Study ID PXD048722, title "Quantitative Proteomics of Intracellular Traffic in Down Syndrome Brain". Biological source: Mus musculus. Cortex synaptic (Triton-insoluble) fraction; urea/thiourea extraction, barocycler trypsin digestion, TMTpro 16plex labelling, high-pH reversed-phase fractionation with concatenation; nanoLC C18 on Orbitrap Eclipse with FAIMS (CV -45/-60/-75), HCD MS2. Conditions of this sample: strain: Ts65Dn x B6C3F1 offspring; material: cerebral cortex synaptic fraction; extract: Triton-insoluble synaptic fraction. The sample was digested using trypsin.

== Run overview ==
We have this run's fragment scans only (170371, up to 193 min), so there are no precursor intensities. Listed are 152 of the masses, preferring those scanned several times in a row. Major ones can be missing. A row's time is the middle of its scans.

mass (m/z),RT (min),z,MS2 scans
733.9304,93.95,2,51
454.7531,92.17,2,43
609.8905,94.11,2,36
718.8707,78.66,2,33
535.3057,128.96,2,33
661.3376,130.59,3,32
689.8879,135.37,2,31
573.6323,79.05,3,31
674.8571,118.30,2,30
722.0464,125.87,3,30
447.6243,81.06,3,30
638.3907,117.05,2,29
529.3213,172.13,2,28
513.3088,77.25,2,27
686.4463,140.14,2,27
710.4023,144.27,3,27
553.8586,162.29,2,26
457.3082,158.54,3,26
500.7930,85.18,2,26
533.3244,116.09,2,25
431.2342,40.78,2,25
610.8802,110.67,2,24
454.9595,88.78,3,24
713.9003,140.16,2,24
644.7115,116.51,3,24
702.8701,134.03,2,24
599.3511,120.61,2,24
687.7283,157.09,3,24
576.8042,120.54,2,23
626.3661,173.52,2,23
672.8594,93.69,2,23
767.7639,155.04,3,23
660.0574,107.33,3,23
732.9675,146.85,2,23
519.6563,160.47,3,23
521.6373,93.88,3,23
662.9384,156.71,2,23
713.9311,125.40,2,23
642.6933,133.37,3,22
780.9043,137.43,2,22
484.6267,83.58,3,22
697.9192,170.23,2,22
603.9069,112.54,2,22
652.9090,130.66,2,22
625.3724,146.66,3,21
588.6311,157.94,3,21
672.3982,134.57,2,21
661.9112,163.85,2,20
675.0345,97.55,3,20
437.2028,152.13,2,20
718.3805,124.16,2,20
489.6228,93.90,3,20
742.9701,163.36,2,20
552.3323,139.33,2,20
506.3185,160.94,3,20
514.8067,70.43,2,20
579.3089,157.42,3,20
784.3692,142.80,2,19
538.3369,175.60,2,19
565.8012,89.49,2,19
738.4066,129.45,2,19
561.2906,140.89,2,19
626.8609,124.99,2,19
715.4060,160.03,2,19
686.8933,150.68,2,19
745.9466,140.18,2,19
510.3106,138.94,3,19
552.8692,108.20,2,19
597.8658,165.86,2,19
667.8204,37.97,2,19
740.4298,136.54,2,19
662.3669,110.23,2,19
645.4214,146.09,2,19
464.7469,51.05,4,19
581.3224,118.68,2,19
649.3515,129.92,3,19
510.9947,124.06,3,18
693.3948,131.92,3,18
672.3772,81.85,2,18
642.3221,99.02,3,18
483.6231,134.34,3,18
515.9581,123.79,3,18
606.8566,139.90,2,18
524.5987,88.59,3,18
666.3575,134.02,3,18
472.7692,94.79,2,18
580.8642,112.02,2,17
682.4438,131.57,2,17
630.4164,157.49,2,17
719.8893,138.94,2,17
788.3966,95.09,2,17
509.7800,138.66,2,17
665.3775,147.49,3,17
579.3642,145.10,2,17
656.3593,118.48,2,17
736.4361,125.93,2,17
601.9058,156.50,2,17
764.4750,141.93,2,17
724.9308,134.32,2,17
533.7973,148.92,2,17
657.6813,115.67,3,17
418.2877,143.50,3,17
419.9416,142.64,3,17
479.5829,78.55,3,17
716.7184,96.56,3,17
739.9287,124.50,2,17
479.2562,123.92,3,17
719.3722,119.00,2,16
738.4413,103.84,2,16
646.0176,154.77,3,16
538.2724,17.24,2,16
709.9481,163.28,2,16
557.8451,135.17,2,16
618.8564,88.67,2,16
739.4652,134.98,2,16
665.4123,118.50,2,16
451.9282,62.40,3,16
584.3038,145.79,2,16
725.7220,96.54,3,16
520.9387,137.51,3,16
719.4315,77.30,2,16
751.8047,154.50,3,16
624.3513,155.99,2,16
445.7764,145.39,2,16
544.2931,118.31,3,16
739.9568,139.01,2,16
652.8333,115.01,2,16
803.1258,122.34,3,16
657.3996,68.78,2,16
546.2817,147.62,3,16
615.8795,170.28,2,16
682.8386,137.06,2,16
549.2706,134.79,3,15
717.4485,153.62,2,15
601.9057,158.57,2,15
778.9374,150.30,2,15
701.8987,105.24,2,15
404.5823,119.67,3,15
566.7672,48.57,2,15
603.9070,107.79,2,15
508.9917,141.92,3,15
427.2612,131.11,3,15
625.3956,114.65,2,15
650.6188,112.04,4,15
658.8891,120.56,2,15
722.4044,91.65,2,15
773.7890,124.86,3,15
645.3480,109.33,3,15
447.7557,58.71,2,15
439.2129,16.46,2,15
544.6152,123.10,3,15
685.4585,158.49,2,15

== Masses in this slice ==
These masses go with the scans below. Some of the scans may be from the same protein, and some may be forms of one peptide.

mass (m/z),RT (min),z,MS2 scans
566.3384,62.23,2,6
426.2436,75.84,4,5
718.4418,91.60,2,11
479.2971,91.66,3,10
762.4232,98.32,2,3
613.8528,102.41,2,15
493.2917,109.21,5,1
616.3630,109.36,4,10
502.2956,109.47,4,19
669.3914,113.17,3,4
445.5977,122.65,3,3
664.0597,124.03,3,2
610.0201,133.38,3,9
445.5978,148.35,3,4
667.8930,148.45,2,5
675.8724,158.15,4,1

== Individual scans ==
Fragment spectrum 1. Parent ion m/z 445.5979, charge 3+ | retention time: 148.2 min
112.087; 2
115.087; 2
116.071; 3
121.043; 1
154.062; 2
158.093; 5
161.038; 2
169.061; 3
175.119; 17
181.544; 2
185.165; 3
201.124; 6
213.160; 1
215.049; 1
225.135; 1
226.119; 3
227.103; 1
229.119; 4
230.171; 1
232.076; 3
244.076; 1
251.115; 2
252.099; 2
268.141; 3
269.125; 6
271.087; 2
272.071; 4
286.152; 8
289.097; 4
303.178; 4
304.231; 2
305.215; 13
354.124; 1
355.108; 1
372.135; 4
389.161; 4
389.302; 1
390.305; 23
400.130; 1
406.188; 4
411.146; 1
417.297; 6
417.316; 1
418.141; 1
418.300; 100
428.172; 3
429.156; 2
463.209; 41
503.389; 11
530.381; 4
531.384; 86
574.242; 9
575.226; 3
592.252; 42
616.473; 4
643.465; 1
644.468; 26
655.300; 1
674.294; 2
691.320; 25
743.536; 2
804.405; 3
Peaks accounted for: imm(R-NH3) (112.087), y1-NH3 (158.093), internal GC (161.038), y1 (175.119), internal IV-CO (185.165), internal VE-CO (201.124), internal IV (213.160), internal VE (229.119), internal CQ (232.076), y2-NH3 (286.152), internal GCQ (289.097), y2 (303.178), tag ion (305.215), y3-NH3 (389.161), a1 (390.305), y3 (406.188), internal EGCQ (418.141), b1 (418.300), y4 (463.209), a2 (503.389), b2 (531.384), y5-H2O (574.242), y5-NH3 (575.226), y5 (592.252), a3 (616.473), b3 (644.468), y6-NH3 (674.294), y6 (691.320), b4 (743.536), y7 (804.405)
Peptide call: (+304.21)-LIIVEGCQR
Certainty: 0.99
Other possibilities: none in contention
From: Sodium/potassium-transporting ATPase subunit alpha-2 (Atp1a2, Q6PIE5) (or a close relative)

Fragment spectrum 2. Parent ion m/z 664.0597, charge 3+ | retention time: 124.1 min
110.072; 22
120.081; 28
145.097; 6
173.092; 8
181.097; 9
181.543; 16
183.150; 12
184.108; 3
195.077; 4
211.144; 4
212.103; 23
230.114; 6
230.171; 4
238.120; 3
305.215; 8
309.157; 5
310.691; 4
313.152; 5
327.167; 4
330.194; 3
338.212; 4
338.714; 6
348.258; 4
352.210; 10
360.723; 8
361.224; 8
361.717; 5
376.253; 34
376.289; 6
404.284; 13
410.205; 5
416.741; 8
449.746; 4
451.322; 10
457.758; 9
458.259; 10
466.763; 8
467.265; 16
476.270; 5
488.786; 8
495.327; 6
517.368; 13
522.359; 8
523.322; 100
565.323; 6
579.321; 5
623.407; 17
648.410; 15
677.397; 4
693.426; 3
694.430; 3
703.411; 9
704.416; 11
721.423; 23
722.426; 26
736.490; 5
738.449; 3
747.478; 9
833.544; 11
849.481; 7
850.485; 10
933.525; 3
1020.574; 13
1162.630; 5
Peaks accounted for: imm(H) (110.072), tag ion (305.215), a1 (376.289), b1 (404.284), y1 (451.322), b2 (517.368), y2 (522.359), b8²⁺ (579.321), y3 (623.407), b3 (648.410), y4 (736.490), b4 (747.478), y5 (833.544), b7 (1020.574)
Peptide call: (+304.21)-VIMVTGDHPITAK(+304.21)
Certainty: 0.99
Other possibilities: none in contention
From: Sodium/potassium-transporting ATPase subunit alpha-2 (Atp1a2, Q6PIE5) (or a close relative)

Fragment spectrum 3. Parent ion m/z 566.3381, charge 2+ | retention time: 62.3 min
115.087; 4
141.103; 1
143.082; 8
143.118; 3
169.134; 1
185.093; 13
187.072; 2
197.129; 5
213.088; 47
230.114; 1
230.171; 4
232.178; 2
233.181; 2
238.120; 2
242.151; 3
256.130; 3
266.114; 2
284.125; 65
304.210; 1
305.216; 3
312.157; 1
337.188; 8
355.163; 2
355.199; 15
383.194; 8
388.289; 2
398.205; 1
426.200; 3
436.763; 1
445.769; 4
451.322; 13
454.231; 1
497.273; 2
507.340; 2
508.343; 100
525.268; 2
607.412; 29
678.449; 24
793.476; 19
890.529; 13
Peaks accounted for: a2 (115.087), b2 (143.082), internal VP-CO (169.134), internal PD-CO (185.093), internal DA (187.072), internal VP (197.129), internal PD (213.088), b3 (242.151), internal PDA (284.125), tag ion (305.216), internal VPD (312.157), internal AVPD (383.194), y6-H2O²⁺ (436.763), y6²⁺ (445.769), y1 (451.322), b5 (454.231), a6 (497.273), y2 (508.343), b6 (525.268), y3 (607.412), y4 (678.449), y5 (793.476), y6 (890.529)
Peptide call: AAVPDAVGK(+304.21)
Certainty: 0.99
Other possibilities: none in contention
From: Sodium/potassium-transporting ATPase subunit alpha-2 (Atp1a2, Q6PIE5) (or a close relative)

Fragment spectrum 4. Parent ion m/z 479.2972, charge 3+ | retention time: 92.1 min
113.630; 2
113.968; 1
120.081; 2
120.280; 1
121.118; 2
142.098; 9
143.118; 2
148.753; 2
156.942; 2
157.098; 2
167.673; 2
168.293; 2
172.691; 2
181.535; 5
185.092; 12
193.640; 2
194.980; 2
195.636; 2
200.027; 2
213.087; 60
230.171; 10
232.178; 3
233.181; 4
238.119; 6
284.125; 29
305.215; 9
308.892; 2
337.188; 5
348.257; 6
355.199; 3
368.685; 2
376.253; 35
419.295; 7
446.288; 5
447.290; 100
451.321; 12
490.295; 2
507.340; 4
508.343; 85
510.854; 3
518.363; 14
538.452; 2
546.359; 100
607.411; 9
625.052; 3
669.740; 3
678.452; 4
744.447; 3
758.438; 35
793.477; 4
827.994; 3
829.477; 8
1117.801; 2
Relative to scan 3, the neutral mass is about 304.21 Da heavier. Shared peaks include that scan's y1, y2, y3, y4 and y5. Moved by the same mass: that scan's b2 to 447.290, b3 to 546.359, b5 to 758.438, b6 to 829.477.
Peaks accounted for: internal VG (157.098), internal PD-CO (185.092), internal PD (213.087), internal PDA (284.125), tag ion (305.215), a1 (348.257), b1 (376.253), a2 (419.295), b2 (447.290), y1 (451.321), y2 (508.343), a3 (518.363), b3 (546.359), y3 (607.411), y4 (678.452), b5 (758.438), y5 (793.477), b6 (829.477)
Peptide call: (+304.21)-AAVPDAVGK(+304.21)
Certainty: 0.99
Other possibilities: none in contention
From: Sodium/potassium-transporting ATPase subunit alpha-2 (Atp1a2, Q6PIE5) (or a close relative)

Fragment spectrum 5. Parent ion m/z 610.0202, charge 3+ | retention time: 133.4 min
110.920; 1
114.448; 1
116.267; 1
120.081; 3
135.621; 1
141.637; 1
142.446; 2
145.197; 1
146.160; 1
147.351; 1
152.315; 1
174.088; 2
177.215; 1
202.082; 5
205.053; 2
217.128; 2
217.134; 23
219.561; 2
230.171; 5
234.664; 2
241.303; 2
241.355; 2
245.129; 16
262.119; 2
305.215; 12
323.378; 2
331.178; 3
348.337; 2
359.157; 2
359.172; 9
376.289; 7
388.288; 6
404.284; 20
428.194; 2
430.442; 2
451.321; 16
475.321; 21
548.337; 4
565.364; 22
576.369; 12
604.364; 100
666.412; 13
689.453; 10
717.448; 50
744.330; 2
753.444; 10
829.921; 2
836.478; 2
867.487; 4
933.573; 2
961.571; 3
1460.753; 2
Peaks accounted for: imm(F) (120.081), internal NS-CO (174.088), internal NS (202.082), internal PF-CO (217.134), internal PF (245.129), internal FN (262.119), tag ion (305.215), internal PFN (359.172), a1 (376.289), b1 (404.284), y1 (451.321), b2 (475.321), y2-NH3 (548.337), y2 (565.364), a3 (576.369), b3 (604.364), y3 (666.412), a4 (689.453), b4 (717.448), y4 (753.444), y5 (867.487), a6 (933.573), b6 (961.571)
Peptide call: (+304.21)-VAEIPFNSTNK(+304.21)
Certainty: 0.99
Other possibilities: none in contention
From: Sodium/potassium-transporting ATPase subunit alpha-2 (Atp1a2, Q6PIE5) (or a close relative)

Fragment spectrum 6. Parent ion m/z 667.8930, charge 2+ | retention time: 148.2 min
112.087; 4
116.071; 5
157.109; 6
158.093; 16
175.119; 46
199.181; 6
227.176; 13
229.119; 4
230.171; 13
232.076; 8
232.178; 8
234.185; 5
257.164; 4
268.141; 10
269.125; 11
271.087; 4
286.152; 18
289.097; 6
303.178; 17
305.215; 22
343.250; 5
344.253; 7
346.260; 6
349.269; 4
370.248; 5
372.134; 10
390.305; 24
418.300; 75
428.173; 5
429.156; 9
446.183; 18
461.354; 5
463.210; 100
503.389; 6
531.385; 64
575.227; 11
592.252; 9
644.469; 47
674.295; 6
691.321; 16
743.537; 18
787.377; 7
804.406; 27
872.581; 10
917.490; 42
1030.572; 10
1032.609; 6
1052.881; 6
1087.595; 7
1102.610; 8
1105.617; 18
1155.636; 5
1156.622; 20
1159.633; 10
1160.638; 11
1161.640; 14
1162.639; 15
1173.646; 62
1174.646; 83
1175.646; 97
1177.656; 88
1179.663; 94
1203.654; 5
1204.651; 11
The same neutral mass as scan 1, in a different charge state and at about the same time. Shared peaks include scan 1's b3, b4, y1, y2, y4, y5, y6 and y7.
Peaks accounted for: imm(R-NH3) (112.087), y1-H2O (157.109), y1-NH3 (158.093), y1 (175.119), internal II-CO (199.181), internal II (227.176), internal VE (229.119), internal CQ (232.076), y2-NH3 (286.152), internal GCQ (289.097), y2 (303.178), tag ion (305.215), a1 (390.305), b1 (418.300), y4-NH3 (446.183), y4 (463.210), a2 (503.389), b2 (531.385), y5-NH3 (575.227), y5 (592.252), b3 (644.469), y6-NH3 (674.295), y6 (691.321), b4 (743.537), y7-NH3 (787.377), y7 (804.406), b5 (872.581), y8 (917.490), b7 (1032.609)
Peptide call: (+304.21)-LIIVEGCQR
Certainty: 0.99
Other possibilities: none in contention
From: Sodium/potassium-transporting ATPase subunit alpha-2 (Atp1a2, Q6PIE5) (or a close relative)

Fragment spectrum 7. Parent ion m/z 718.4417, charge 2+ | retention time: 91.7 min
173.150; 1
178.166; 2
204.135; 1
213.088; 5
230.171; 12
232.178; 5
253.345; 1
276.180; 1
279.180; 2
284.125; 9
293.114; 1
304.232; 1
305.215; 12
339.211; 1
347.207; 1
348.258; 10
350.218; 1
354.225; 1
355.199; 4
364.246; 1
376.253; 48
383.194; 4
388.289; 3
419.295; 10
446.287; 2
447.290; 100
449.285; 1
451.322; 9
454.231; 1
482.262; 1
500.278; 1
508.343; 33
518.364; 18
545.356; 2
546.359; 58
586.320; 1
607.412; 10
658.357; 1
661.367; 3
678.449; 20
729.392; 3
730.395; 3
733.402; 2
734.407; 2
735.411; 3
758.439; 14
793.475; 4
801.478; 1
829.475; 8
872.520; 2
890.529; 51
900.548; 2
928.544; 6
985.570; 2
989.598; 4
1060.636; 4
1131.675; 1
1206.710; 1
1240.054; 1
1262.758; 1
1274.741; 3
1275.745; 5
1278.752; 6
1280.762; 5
The same neutral mass as scan 4, in a different charge state and at about the same time. Recurring here: that scan's b3, b5, b6, y1, y2, y3, y4 and y5.
Peaks accounted for: internal PD (213.088), internal PDA (284.125), tag ion (305.215), a1 (348.258), b1 (376.253), internal AVPD (383.194), a2 (419.295), b2 (447.290), y1 (451.322), y2 (508.343), a3 (518.364), b3 (546.359), y3 (607.412), y4 (678.449), b5 (758.439), y5 (793.475), a6 (801.478), b6 (829.475), y6-H2O (872.520), y6 (890.529), a7 (900.548), b7 (928.544), b8 (985.570), y7 (989.598), y8 (1060.636)
Peptide call: (+304.21)-AAVPDAVGK(+304.21)
Certainty: 0.99
Other possibilities: none in contention
From: Sodium/potassium-transporting ATPase subunit alpha-2 (Atp1a2, Q6PIE5) (or a close relative)

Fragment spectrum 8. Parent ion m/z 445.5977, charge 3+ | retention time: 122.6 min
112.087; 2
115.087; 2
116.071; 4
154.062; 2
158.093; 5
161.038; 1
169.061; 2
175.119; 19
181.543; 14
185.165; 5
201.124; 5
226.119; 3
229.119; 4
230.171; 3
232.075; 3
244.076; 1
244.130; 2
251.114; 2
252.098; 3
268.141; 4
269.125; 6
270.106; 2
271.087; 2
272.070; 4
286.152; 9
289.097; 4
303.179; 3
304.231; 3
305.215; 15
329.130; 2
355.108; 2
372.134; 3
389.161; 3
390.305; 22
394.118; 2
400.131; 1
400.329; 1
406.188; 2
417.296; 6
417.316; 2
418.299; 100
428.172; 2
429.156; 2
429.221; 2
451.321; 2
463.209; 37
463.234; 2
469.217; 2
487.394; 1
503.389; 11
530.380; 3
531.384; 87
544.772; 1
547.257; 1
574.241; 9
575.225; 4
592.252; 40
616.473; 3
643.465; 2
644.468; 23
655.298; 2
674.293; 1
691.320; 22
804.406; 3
The same neutral mass as scan 6, at another charge, but 26 min earlier. Recurring here: scan 6's b2, b3, y1, y2, y4, y5, y6 and y7.
Peaks accounted for: imm(R-NH3) (112.087), y1-NH3 (158.093), internal GC (161.038), y1 (175.119), internal VE-CO (201.124), internal VE (229.119), internal CQ (232.075), y2-NH3 (286.152), internal GCQ (289.097), y2 (303.179), tag ion (305.215), y3-NH3 (389.161), a1 (390.305), y3 (406.188), b1 (418.299), y4 (463.209), a2 (503.389), b2 (531.384), y5-H2O (574.241), y5-NH3 (575.225), y5 (592.252), a3 (616.473), b3 (644.468), y6-NH3 (674.293), y6 (691.320), y7 (804.406)
Peptide call: (+304.21)-LIIVEGCQR
Certainty: 0.99
Other possibilities: none in contention
From: Sodium/potassium-transporting ATPase subunit alpha-2 (Atp1a2, Q6PIE5) (or a close relative)

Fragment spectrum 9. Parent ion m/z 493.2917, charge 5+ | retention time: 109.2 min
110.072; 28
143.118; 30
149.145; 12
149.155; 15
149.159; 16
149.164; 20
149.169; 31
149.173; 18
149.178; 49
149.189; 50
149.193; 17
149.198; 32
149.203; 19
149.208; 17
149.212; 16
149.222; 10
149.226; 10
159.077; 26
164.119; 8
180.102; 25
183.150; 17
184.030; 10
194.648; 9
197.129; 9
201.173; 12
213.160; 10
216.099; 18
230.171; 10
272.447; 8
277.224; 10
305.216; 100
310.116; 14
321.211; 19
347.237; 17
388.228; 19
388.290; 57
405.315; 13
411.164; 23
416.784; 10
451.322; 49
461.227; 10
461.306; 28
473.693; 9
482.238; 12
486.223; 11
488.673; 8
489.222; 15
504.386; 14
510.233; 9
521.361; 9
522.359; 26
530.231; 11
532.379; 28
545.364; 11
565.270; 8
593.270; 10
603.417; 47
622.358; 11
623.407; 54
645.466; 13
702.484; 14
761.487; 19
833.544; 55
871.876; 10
Against scan 2, the neutral mass is about 472.26 Da heavier. The peaks in common include scan 2's y1, y2, y3 and y5.
Peaks accounted for: imm(H) (110.072), b2 (159.077), b3 (216.099), tag ion (305.216), internal GDH (310.116), internal TGDH (411.164), y1 (451.322), y2 (522.359), internal GIK(+304.21) (603.417), y9²⁺ (622.358), y3 (623.407), internal IK(+304.21)V (645.466), internal GIK(+304.21)V (702.484), b5 (761.487), y5 (833.544)
Peptide call: SAGIK(+304.21)VIM(+15.99)VTGDHPITAK(+304.21)
Certainty: 0.90
Other possibilities: none in contention
From: Sodium/potassium-transporting ATPase subunit alpha-2 (Atp1a2, Q6PIE5) (or a close relative)

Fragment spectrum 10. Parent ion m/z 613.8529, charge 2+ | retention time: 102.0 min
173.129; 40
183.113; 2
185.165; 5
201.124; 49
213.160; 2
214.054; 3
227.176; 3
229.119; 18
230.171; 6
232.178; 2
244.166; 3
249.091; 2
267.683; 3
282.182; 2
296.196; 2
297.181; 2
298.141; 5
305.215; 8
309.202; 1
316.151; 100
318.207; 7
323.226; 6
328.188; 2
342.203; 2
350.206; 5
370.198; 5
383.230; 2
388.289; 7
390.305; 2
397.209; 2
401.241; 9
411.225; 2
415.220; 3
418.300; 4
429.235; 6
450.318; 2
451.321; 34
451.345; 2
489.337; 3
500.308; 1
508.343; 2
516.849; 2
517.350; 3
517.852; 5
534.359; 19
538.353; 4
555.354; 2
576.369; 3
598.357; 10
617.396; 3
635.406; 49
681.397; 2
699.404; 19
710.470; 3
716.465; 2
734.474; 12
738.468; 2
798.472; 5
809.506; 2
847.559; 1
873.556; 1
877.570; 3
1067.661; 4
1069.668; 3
Peaks accounted for: no ion series assigned
Peptide call: unknown

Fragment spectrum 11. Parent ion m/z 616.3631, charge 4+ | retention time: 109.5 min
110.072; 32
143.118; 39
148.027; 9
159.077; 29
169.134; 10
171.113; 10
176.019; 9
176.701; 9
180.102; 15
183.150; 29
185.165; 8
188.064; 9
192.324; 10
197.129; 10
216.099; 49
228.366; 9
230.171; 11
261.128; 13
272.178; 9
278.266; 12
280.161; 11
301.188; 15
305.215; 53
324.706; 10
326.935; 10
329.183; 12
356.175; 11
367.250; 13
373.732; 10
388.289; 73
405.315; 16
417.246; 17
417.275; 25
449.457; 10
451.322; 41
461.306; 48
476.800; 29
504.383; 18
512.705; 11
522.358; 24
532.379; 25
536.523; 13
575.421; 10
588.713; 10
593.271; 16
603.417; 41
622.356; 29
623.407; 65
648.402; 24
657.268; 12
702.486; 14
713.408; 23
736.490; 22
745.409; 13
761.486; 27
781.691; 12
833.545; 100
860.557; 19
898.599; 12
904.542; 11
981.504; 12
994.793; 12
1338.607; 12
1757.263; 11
The same neutral mass as scan 9, in a different charge state and at about the same time. The peaks in common include that scan's b2, b3, b5, y1, y2, y3, y5 and y9²⁺.
Peaks accounted for: imm(H) (110.072), b2 (159.077), b3 (216.099), a4 (301.188), tag ion (305.215), b4 (329.183), y5²⁺ (417.275), y1 (451.322), y6-H2O²⁺ (476.800), y2 (522.358), internal GIK(+304.21) (603.417), y9²⁺ (622.356), y3 (623.407), internal GIK(+304.21)V (702.486), y11-CH4SO²⁺ (713.408), y4 (736.490), y11²⁺ (745.409), b5 (761.486), y5 (833.545), b6 (860.557)
Peptide call: SAGIK(+304.21)VIM(+15.99)VTGDHPITAK(+304.21)
Certainty: 0.99
Other possibilities: none in contention
From: Sodium/potassium-transporting ATPase subunit alpha-2 (Atp1a2, Q6PIE5) (or a close relative)

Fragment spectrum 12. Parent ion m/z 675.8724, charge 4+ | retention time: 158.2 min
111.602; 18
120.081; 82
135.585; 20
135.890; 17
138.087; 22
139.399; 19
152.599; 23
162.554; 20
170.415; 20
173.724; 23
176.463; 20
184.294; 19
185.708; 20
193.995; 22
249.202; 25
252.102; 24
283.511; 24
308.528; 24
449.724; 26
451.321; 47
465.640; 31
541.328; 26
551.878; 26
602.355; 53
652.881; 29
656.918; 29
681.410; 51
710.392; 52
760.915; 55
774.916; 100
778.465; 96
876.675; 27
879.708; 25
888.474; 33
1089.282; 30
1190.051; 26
Peaks accounted for: imm(F) (120.081), y1 (451.321), b5²⁺ (602.355), b6²⁺ (652.881), y3 (681.410), b7²⁺ (710.392), b8²⁺ (774.916), y4 (778.465), b10²⁺ (888.474)
Peptide call: (+304.21)-GFK(+304.21)FDTDELNFPTEK(+304.21)
Certainty: 0.99
Other possibilities: none in contention
From: Sodium/potassium-transporting ATPase subunit alpha-2 (Atp1a2, Q6PIE5)

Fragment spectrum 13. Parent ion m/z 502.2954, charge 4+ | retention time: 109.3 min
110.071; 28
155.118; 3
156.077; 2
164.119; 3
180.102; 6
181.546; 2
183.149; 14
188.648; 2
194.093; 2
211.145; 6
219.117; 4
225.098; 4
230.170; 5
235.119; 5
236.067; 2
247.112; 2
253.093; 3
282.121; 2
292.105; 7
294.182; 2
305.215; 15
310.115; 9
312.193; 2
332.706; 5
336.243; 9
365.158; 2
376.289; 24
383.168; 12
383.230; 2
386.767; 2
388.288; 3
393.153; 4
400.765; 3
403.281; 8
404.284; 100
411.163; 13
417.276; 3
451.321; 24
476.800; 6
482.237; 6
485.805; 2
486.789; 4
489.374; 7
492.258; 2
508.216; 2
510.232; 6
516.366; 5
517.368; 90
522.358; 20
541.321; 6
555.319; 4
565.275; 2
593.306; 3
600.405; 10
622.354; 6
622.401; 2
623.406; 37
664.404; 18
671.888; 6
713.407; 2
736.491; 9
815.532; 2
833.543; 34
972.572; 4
Compared with scan 2, this peptide measures about 16.00 Da heavier. Recurring here: that scan's b1, b2, y1, y2, y3, y4 and y5. Moved by the same mass: scan 2's b3 to 664.404.
Peaks accounted for: imm(H) (110.071), internal PI-CO (183.149), internal PI (211.145), internal M(+15.99)V-CO (219.117), internal DH-CO (225.098), internal HP (235.119), internal M(+15.99)V (247.112), internal DH (253.093), internal PIT-H2O (294.182), tag ion (305.215), internal GDH (310.115), internal PIT (312.193), a1 (376.289), internal PITA (383.230), b1 (404.284), internal TGDH (411.163), y5²⁺ (417.276), y1 (451.321), y6-H2O²⁺ (476.800), y6²⁺ (485.805), a2 (489.374), b2 (517.368), y2 (522.358), b3-CH4SO (600.405), y9²⁺ (622.354), y3 (623.406), b3 (664.404), y10²⁺ (671.888), y4 (736.491), y5-H2O (815.532), y5 (833.543), b7-CH4SO (972.572)
Peptide call: (+304.21)-VIM(+15.99)VTGDHPITAK(+304.21)
Certainty: 0.99
Other possibilities: none in contention
From: Sodium/potassium-transporting ATPase subunit alpha-2 (Atp1a2, Q6PIE5) (or a close relative)

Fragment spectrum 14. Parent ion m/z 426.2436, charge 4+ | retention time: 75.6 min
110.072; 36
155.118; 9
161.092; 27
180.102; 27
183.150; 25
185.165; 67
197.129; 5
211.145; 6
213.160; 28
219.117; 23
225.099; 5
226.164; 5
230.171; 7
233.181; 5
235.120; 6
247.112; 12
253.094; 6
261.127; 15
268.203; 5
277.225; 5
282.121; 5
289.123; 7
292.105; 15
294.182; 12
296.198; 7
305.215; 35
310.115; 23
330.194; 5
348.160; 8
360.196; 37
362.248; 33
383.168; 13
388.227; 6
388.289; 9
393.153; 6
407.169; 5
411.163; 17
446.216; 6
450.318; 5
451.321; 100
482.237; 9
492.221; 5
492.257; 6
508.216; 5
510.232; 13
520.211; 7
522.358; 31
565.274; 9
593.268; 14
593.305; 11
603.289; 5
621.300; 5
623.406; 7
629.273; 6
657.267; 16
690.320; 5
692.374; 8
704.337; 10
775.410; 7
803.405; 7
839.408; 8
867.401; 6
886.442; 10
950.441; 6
Peaks accounted for: imm(H) (110.072), a2 (185.165), b2 (213.160), y1²⁺ (226.164), b3-CH4SO (296.198), tag ion (305.215), internal GDH (310.115), internal M(+15.99)VT (348.160), b3 (360.196), internal GDHP (407.169), internal TGDH (411.163), y1 (451.321), y2 (522.358), y3 (623.406)
Peptide call: VIM(+15.99)VTGDHPITAK(+304.21)
Certainty: 0.50
Other possibilities: something unlisted (0.50)
From: Sodium/potassium-transporting ATPase subunit alpha-2 (Atp1a2, Q6PIE5) (or a close relative), if the peptide is right

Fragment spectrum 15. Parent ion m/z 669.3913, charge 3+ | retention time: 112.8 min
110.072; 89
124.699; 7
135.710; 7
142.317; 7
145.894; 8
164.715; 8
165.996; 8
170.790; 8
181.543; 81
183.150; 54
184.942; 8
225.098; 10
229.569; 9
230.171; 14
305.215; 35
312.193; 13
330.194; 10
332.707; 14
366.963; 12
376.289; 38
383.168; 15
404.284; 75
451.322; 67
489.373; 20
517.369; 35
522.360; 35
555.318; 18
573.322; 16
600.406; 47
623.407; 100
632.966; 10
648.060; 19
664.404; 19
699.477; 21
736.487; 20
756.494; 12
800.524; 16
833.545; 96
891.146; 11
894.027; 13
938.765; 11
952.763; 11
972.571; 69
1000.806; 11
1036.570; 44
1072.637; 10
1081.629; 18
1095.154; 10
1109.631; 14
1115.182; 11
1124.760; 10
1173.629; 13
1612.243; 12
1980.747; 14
The same neutral mass as scan 13, in a different charge state, but 3 min later. Shared peaks include that scan's b1, b2, b3, y1, y2, y3, y4 and y5.
Peaks accounted for: imm(H) (110.072), tag ion (305.215), internal PIT (312.193), a1 (376.289), b1 (404.284), y1 (451.322), a2 (489.373), b2 (517.369), y2 (522.360), b3-CH4SO (600.406), y3 (623.407), precursor-CH4SO³⁺ (648.060), b3 (664.404), b4-CH4SO (699.477), y4 (736.487), b5-CH4SO (800.524), y5 (833.545), b7-CH4SO (972.571), b7 (1036.570), b8-CH4SO (1109.631), b8 (1173.629)
Peptide call: (+304.21)-VIM(+15.99)VTGDHPITAK(+304.21)
Certainty: 0.99
Other possibilities: none in contention
From: Sodium/potassium-transporting ATPase subunit alpha-2 (Atp1a2, Q6PIE5) (or a close relative)

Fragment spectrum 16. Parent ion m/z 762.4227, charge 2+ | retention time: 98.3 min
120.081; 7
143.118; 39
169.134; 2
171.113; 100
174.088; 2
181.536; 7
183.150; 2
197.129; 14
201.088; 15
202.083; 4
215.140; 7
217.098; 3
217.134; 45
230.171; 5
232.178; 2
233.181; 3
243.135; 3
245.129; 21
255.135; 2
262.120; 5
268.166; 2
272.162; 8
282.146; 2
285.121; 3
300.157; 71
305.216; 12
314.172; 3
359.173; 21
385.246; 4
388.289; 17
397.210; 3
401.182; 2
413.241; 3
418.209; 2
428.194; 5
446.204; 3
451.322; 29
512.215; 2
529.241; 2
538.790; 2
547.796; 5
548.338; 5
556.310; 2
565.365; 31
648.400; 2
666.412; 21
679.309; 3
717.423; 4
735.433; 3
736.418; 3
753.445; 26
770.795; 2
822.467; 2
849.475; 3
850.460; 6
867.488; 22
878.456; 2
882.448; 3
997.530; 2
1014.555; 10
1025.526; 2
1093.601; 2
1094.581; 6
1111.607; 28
Against scan 5, this peptide measures about 304.21 Da lighter. Recurring here: that scan's y1, y2, y3, y4 and y5. Shifted by that mass: that scan's b2 to 171.113, b3 to 300.157, b4 to 413.241.
Peaks accounted for: imm(F) (120.081), a2 (143.118), b2 (171.113), internal NS-CO (174.088), internal AE (201.088), internal NS (202.083), internal EI-CO (215.140), internal PF-CO (217.134), internal EI (243.135), internal PF (245.129), internal FN (262.120), a3 (272.162), b3-H2O (282.146), b3 (300.157), tag ion (305.216), internal AEI (314.172), internal PFN (359.173), a4 (385.246), b4 (413.241), internal PFNS (446.204), y1 (451.322), y7-NH3²⁺ (547.796), y2-NH3 (548.338), y7²⁺ (556.310), y2 (565.365), y3-H2O (648.400), y3 (666.412), y4-H2O (735.433), y4-NH3 (736.418), y4 (753.445), y5-H2O (849.475), y5-NH3 (850.460), y5 (867.488), y6-NH3 (997.530), y6 (1014.555), y7-H2O (1093.601), y7-NH3 (1094.581), y7 (1111.607)
Peptide call: VAEIPFNSTNK(+304.21)
Certainty: 0.99
Other possibilities: none in contention
From: Sodium/potassium-transporting ATPase subunit alpha-2 (Atp1a2, Q6PIE5) (or a close relative)

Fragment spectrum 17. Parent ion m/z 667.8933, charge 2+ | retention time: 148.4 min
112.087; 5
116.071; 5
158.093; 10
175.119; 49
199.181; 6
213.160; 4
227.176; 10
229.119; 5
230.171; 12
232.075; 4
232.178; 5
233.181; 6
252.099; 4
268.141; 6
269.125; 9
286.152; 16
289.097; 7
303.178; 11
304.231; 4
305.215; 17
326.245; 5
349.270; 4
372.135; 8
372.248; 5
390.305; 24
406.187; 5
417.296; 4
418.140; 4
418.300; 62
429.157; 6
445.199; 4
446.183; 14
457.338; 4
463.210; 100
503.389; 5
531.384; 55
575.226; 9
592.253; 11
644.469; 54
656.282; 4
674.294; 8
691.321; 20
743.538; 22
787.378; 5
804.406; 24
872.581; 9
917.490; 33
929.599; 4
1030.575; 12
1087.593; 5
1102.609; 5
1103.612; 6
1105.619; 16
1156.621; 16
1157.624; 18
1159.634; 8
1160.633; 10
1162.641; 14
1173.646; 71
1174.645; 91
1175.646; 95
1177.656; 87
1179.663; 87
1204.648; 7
The same neutral mass as scan 1, at another charge and at about the same time. Recurring here: that scan's b4, y1, y2, y3, y4, y5, y6 and y7.
Peaks accounted for: imm(R-NH3) (112.087), y1-NH3 (158.093), y1 (175.119), internal II-CO (199.181), internal IV (213.160), internal II (227.176), internal VE (229.119), internal CQ (232.075), y2-NH3 (286.152), internal GCQ (289.097), y2 (303.178), tag ion (305.215), internal IIV (326.245), a1 (390.305), y3 (406.187), internal EGCQ (418.140), b1 (418.300), y4-H2O (445.199), y4-NH3 (446.183), y4 (463.210), a2 (503.389), b2 (531.384), y5-NH3 (575.226), y5 (592.253), b3 (644.469), y6-NH3 (674.294), y6 (691.321), b4 (743.538), y7-NH3 (787.378), y7 (804.406), b5 (872.581), y8 (917.490), b6 (929.599)
Peptide call: (+304.21)-LIIVEGCQR
Certainty: 0.99
Other possibilities: none in contention
From: Sodium/potassium-transporting ATPase subunit alpha-2 (Atp1a2, Q6PIE5) (or a close relative)

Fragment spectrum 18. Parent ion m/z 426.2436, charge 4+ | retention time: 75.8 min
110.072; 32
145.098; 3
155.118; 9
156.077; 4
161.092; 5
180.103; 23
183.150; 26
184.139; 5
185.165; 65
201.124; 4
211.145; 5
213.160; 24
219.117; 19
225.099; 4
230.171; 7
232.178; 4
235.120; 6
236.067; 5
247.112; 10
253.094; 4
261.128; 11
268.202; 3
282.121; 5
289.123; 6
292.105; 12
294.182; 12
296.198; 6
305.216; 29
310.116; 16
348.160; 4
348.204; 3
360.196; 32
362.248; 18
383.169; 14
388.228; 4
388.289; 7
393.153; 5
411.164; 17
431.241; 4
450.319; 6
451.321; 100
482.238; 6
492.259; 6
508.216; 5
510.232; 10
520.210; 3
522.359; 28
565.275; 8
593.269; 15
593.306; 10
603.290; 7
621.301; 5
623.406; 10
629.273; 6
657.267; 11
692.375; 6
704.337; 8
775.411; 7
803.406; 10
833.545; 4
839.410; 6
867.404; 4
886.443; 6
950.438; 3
Against scan 15, this peptide measures about 304.21 Da lighter. The peaks in common include that scan's y1, y2, y3 and y5. Shifted by that mass: scan 15's b2 to 213.160, b3 to 360.196.
Peaks accounted for: imm(H) (110.072), a2 (185.165), b2 (213.160), b3-CH4SO (296.198), tag ion (305.216), internal GDH (310.116), internal M(+15.99)VT (348.160), internal HPI (348.204), b3 (360.196), internal TGDH (411.164), y1 (451.321), y2 (522.359), y3 (623.406), y5 (833.545)
Peptide call: VIM(+15.99)VTGDHPITAK(+304.21)
Certainty: 0.99
Other possibilities: none in contention
From: Sodium/potassium-transporting ATPase subunit alpha-2 (Atp1a2, Q6PIE5) (or a close relative)

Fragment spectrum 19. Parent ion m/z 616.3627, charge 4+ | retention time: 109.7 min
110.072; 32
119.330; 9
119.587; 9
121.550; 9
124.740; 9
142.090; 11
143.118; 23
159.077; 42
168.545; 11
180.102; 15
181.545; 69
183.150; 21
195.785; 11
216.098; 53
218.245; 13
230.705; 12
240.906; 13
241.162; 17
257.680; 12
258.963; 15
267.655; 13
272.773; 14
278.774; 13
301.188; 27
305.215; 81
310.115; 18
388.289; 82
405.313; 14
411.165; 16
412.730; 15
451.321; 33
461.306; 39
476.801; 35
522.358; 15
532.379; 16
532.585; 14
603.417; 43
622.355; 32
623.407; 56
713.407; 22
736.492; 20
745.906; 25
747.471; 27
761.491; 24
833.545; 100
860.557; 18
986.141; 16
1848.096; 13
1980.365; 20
Same neutral mass as scan 9, at another charge and at about the same time. Recurring here: that scan's b2, b3, b5, y1, y2, y3, y5 and y9²⁺.
Peaks accounted for: imm(H) (110.072), b2 (159.077), b3 (216.098), tag ion (305.215), internal GDH (310.115), internal TGDH (411.165), y1 (451.321), y6-H2O²⁺ (476.801), y2 (522.358), internal GIK(+304.21) (603.417), y9²⁺ (622.355), y3 (623.407), y4 (736.492), b5 (761.491), y5 (833.545), b6 (860.557)
Peptide call: SAGIK(+304.21)VIM(+15.99)VTGDHPITAK(+304.21)
Certainty: 0.99
Other possibilities: none in contention
From: Sodium/potassium-transporting ATPase subunit alpha-2 (Atp1a2, Q6PIE5) (or a close relative)

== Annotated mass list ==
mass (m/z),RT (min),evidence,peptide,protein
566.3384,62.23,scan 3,AAVPDAVGK(+304.21),Atp1a2 (or a close relative)
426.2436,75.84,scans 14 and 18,VIM(+15.99)VTGDHPITAK(+304.21),Atp1a2 (or a close relative)
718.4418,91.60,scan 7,(+304.21)-AAVPDAVGK(+304.21),Atp1a2 (or a close relative)
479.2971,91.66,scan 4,(+304.21)-AAVPDAVGK(+304.21),Atp1a2 (or a close relative)
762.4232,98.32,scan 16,VAEIPFNSTNK(+304.21),Atp1a2 (or a close relative)
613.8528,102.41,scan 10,unknown,-
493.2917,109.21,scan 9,SAGIK(+304.21)VIM(+15.99)VTGDHPITAK(+304.21),Atp1a2 (or a close relative)
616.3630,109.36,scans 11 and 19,SAGIK(+304.21)VIM(+15.99)VTGDHPITAK(+304.21),Atp1a2 (or a close relative)
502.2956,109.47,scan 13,(+304.21)-VIM(+15.99)VTGDHPITAK(+304.21),Atp1a2 (or a close relative)
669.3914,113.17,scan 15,(+304.21)-VIM(+15.99)VTGDHPITAK(+304.21),Atp1a2 (or a close relative)
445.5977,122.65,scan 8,(+304.21)-LIIVEGCQR,Atp1a2 (or a close relative)
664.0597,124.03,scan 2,(+304.21)-VIMVTGDHPITAK(+304.21),Atp1a2 (or a close relative)
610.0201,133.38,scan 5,(+304.21)-VAEIPFNSTNK(+304.21),Atp1a2 (or a close relative)
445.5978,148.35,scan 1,(+304.21)-LIIVEGCQR,Atp1a2 (or a close relative)
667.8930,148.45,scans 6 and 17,(+304.21)-LIIVEGCQR,Atp1a2 (or a close relative)
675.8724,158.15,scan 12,(+304.21)-GFK(+304.21)FDTDELNFPTEK(+304.21),Atp1a2

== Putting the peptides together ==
- Scans 1, 2, 3, 4, 5, 6, 7, 8, 9, 11, 12, 13, 15, 16, 17, 18 and 19: 6 peptides of Sodium/potassium-transporting ATPase subunit alpha-2 (Atp1a2, Q6PIE5). These scans cover residues 475-485, 565-579, 594-602, 605-622 and 696-704 of its 1020 residues. 5 of the peptides could also come from a close relative. Scan 14 may belong here too.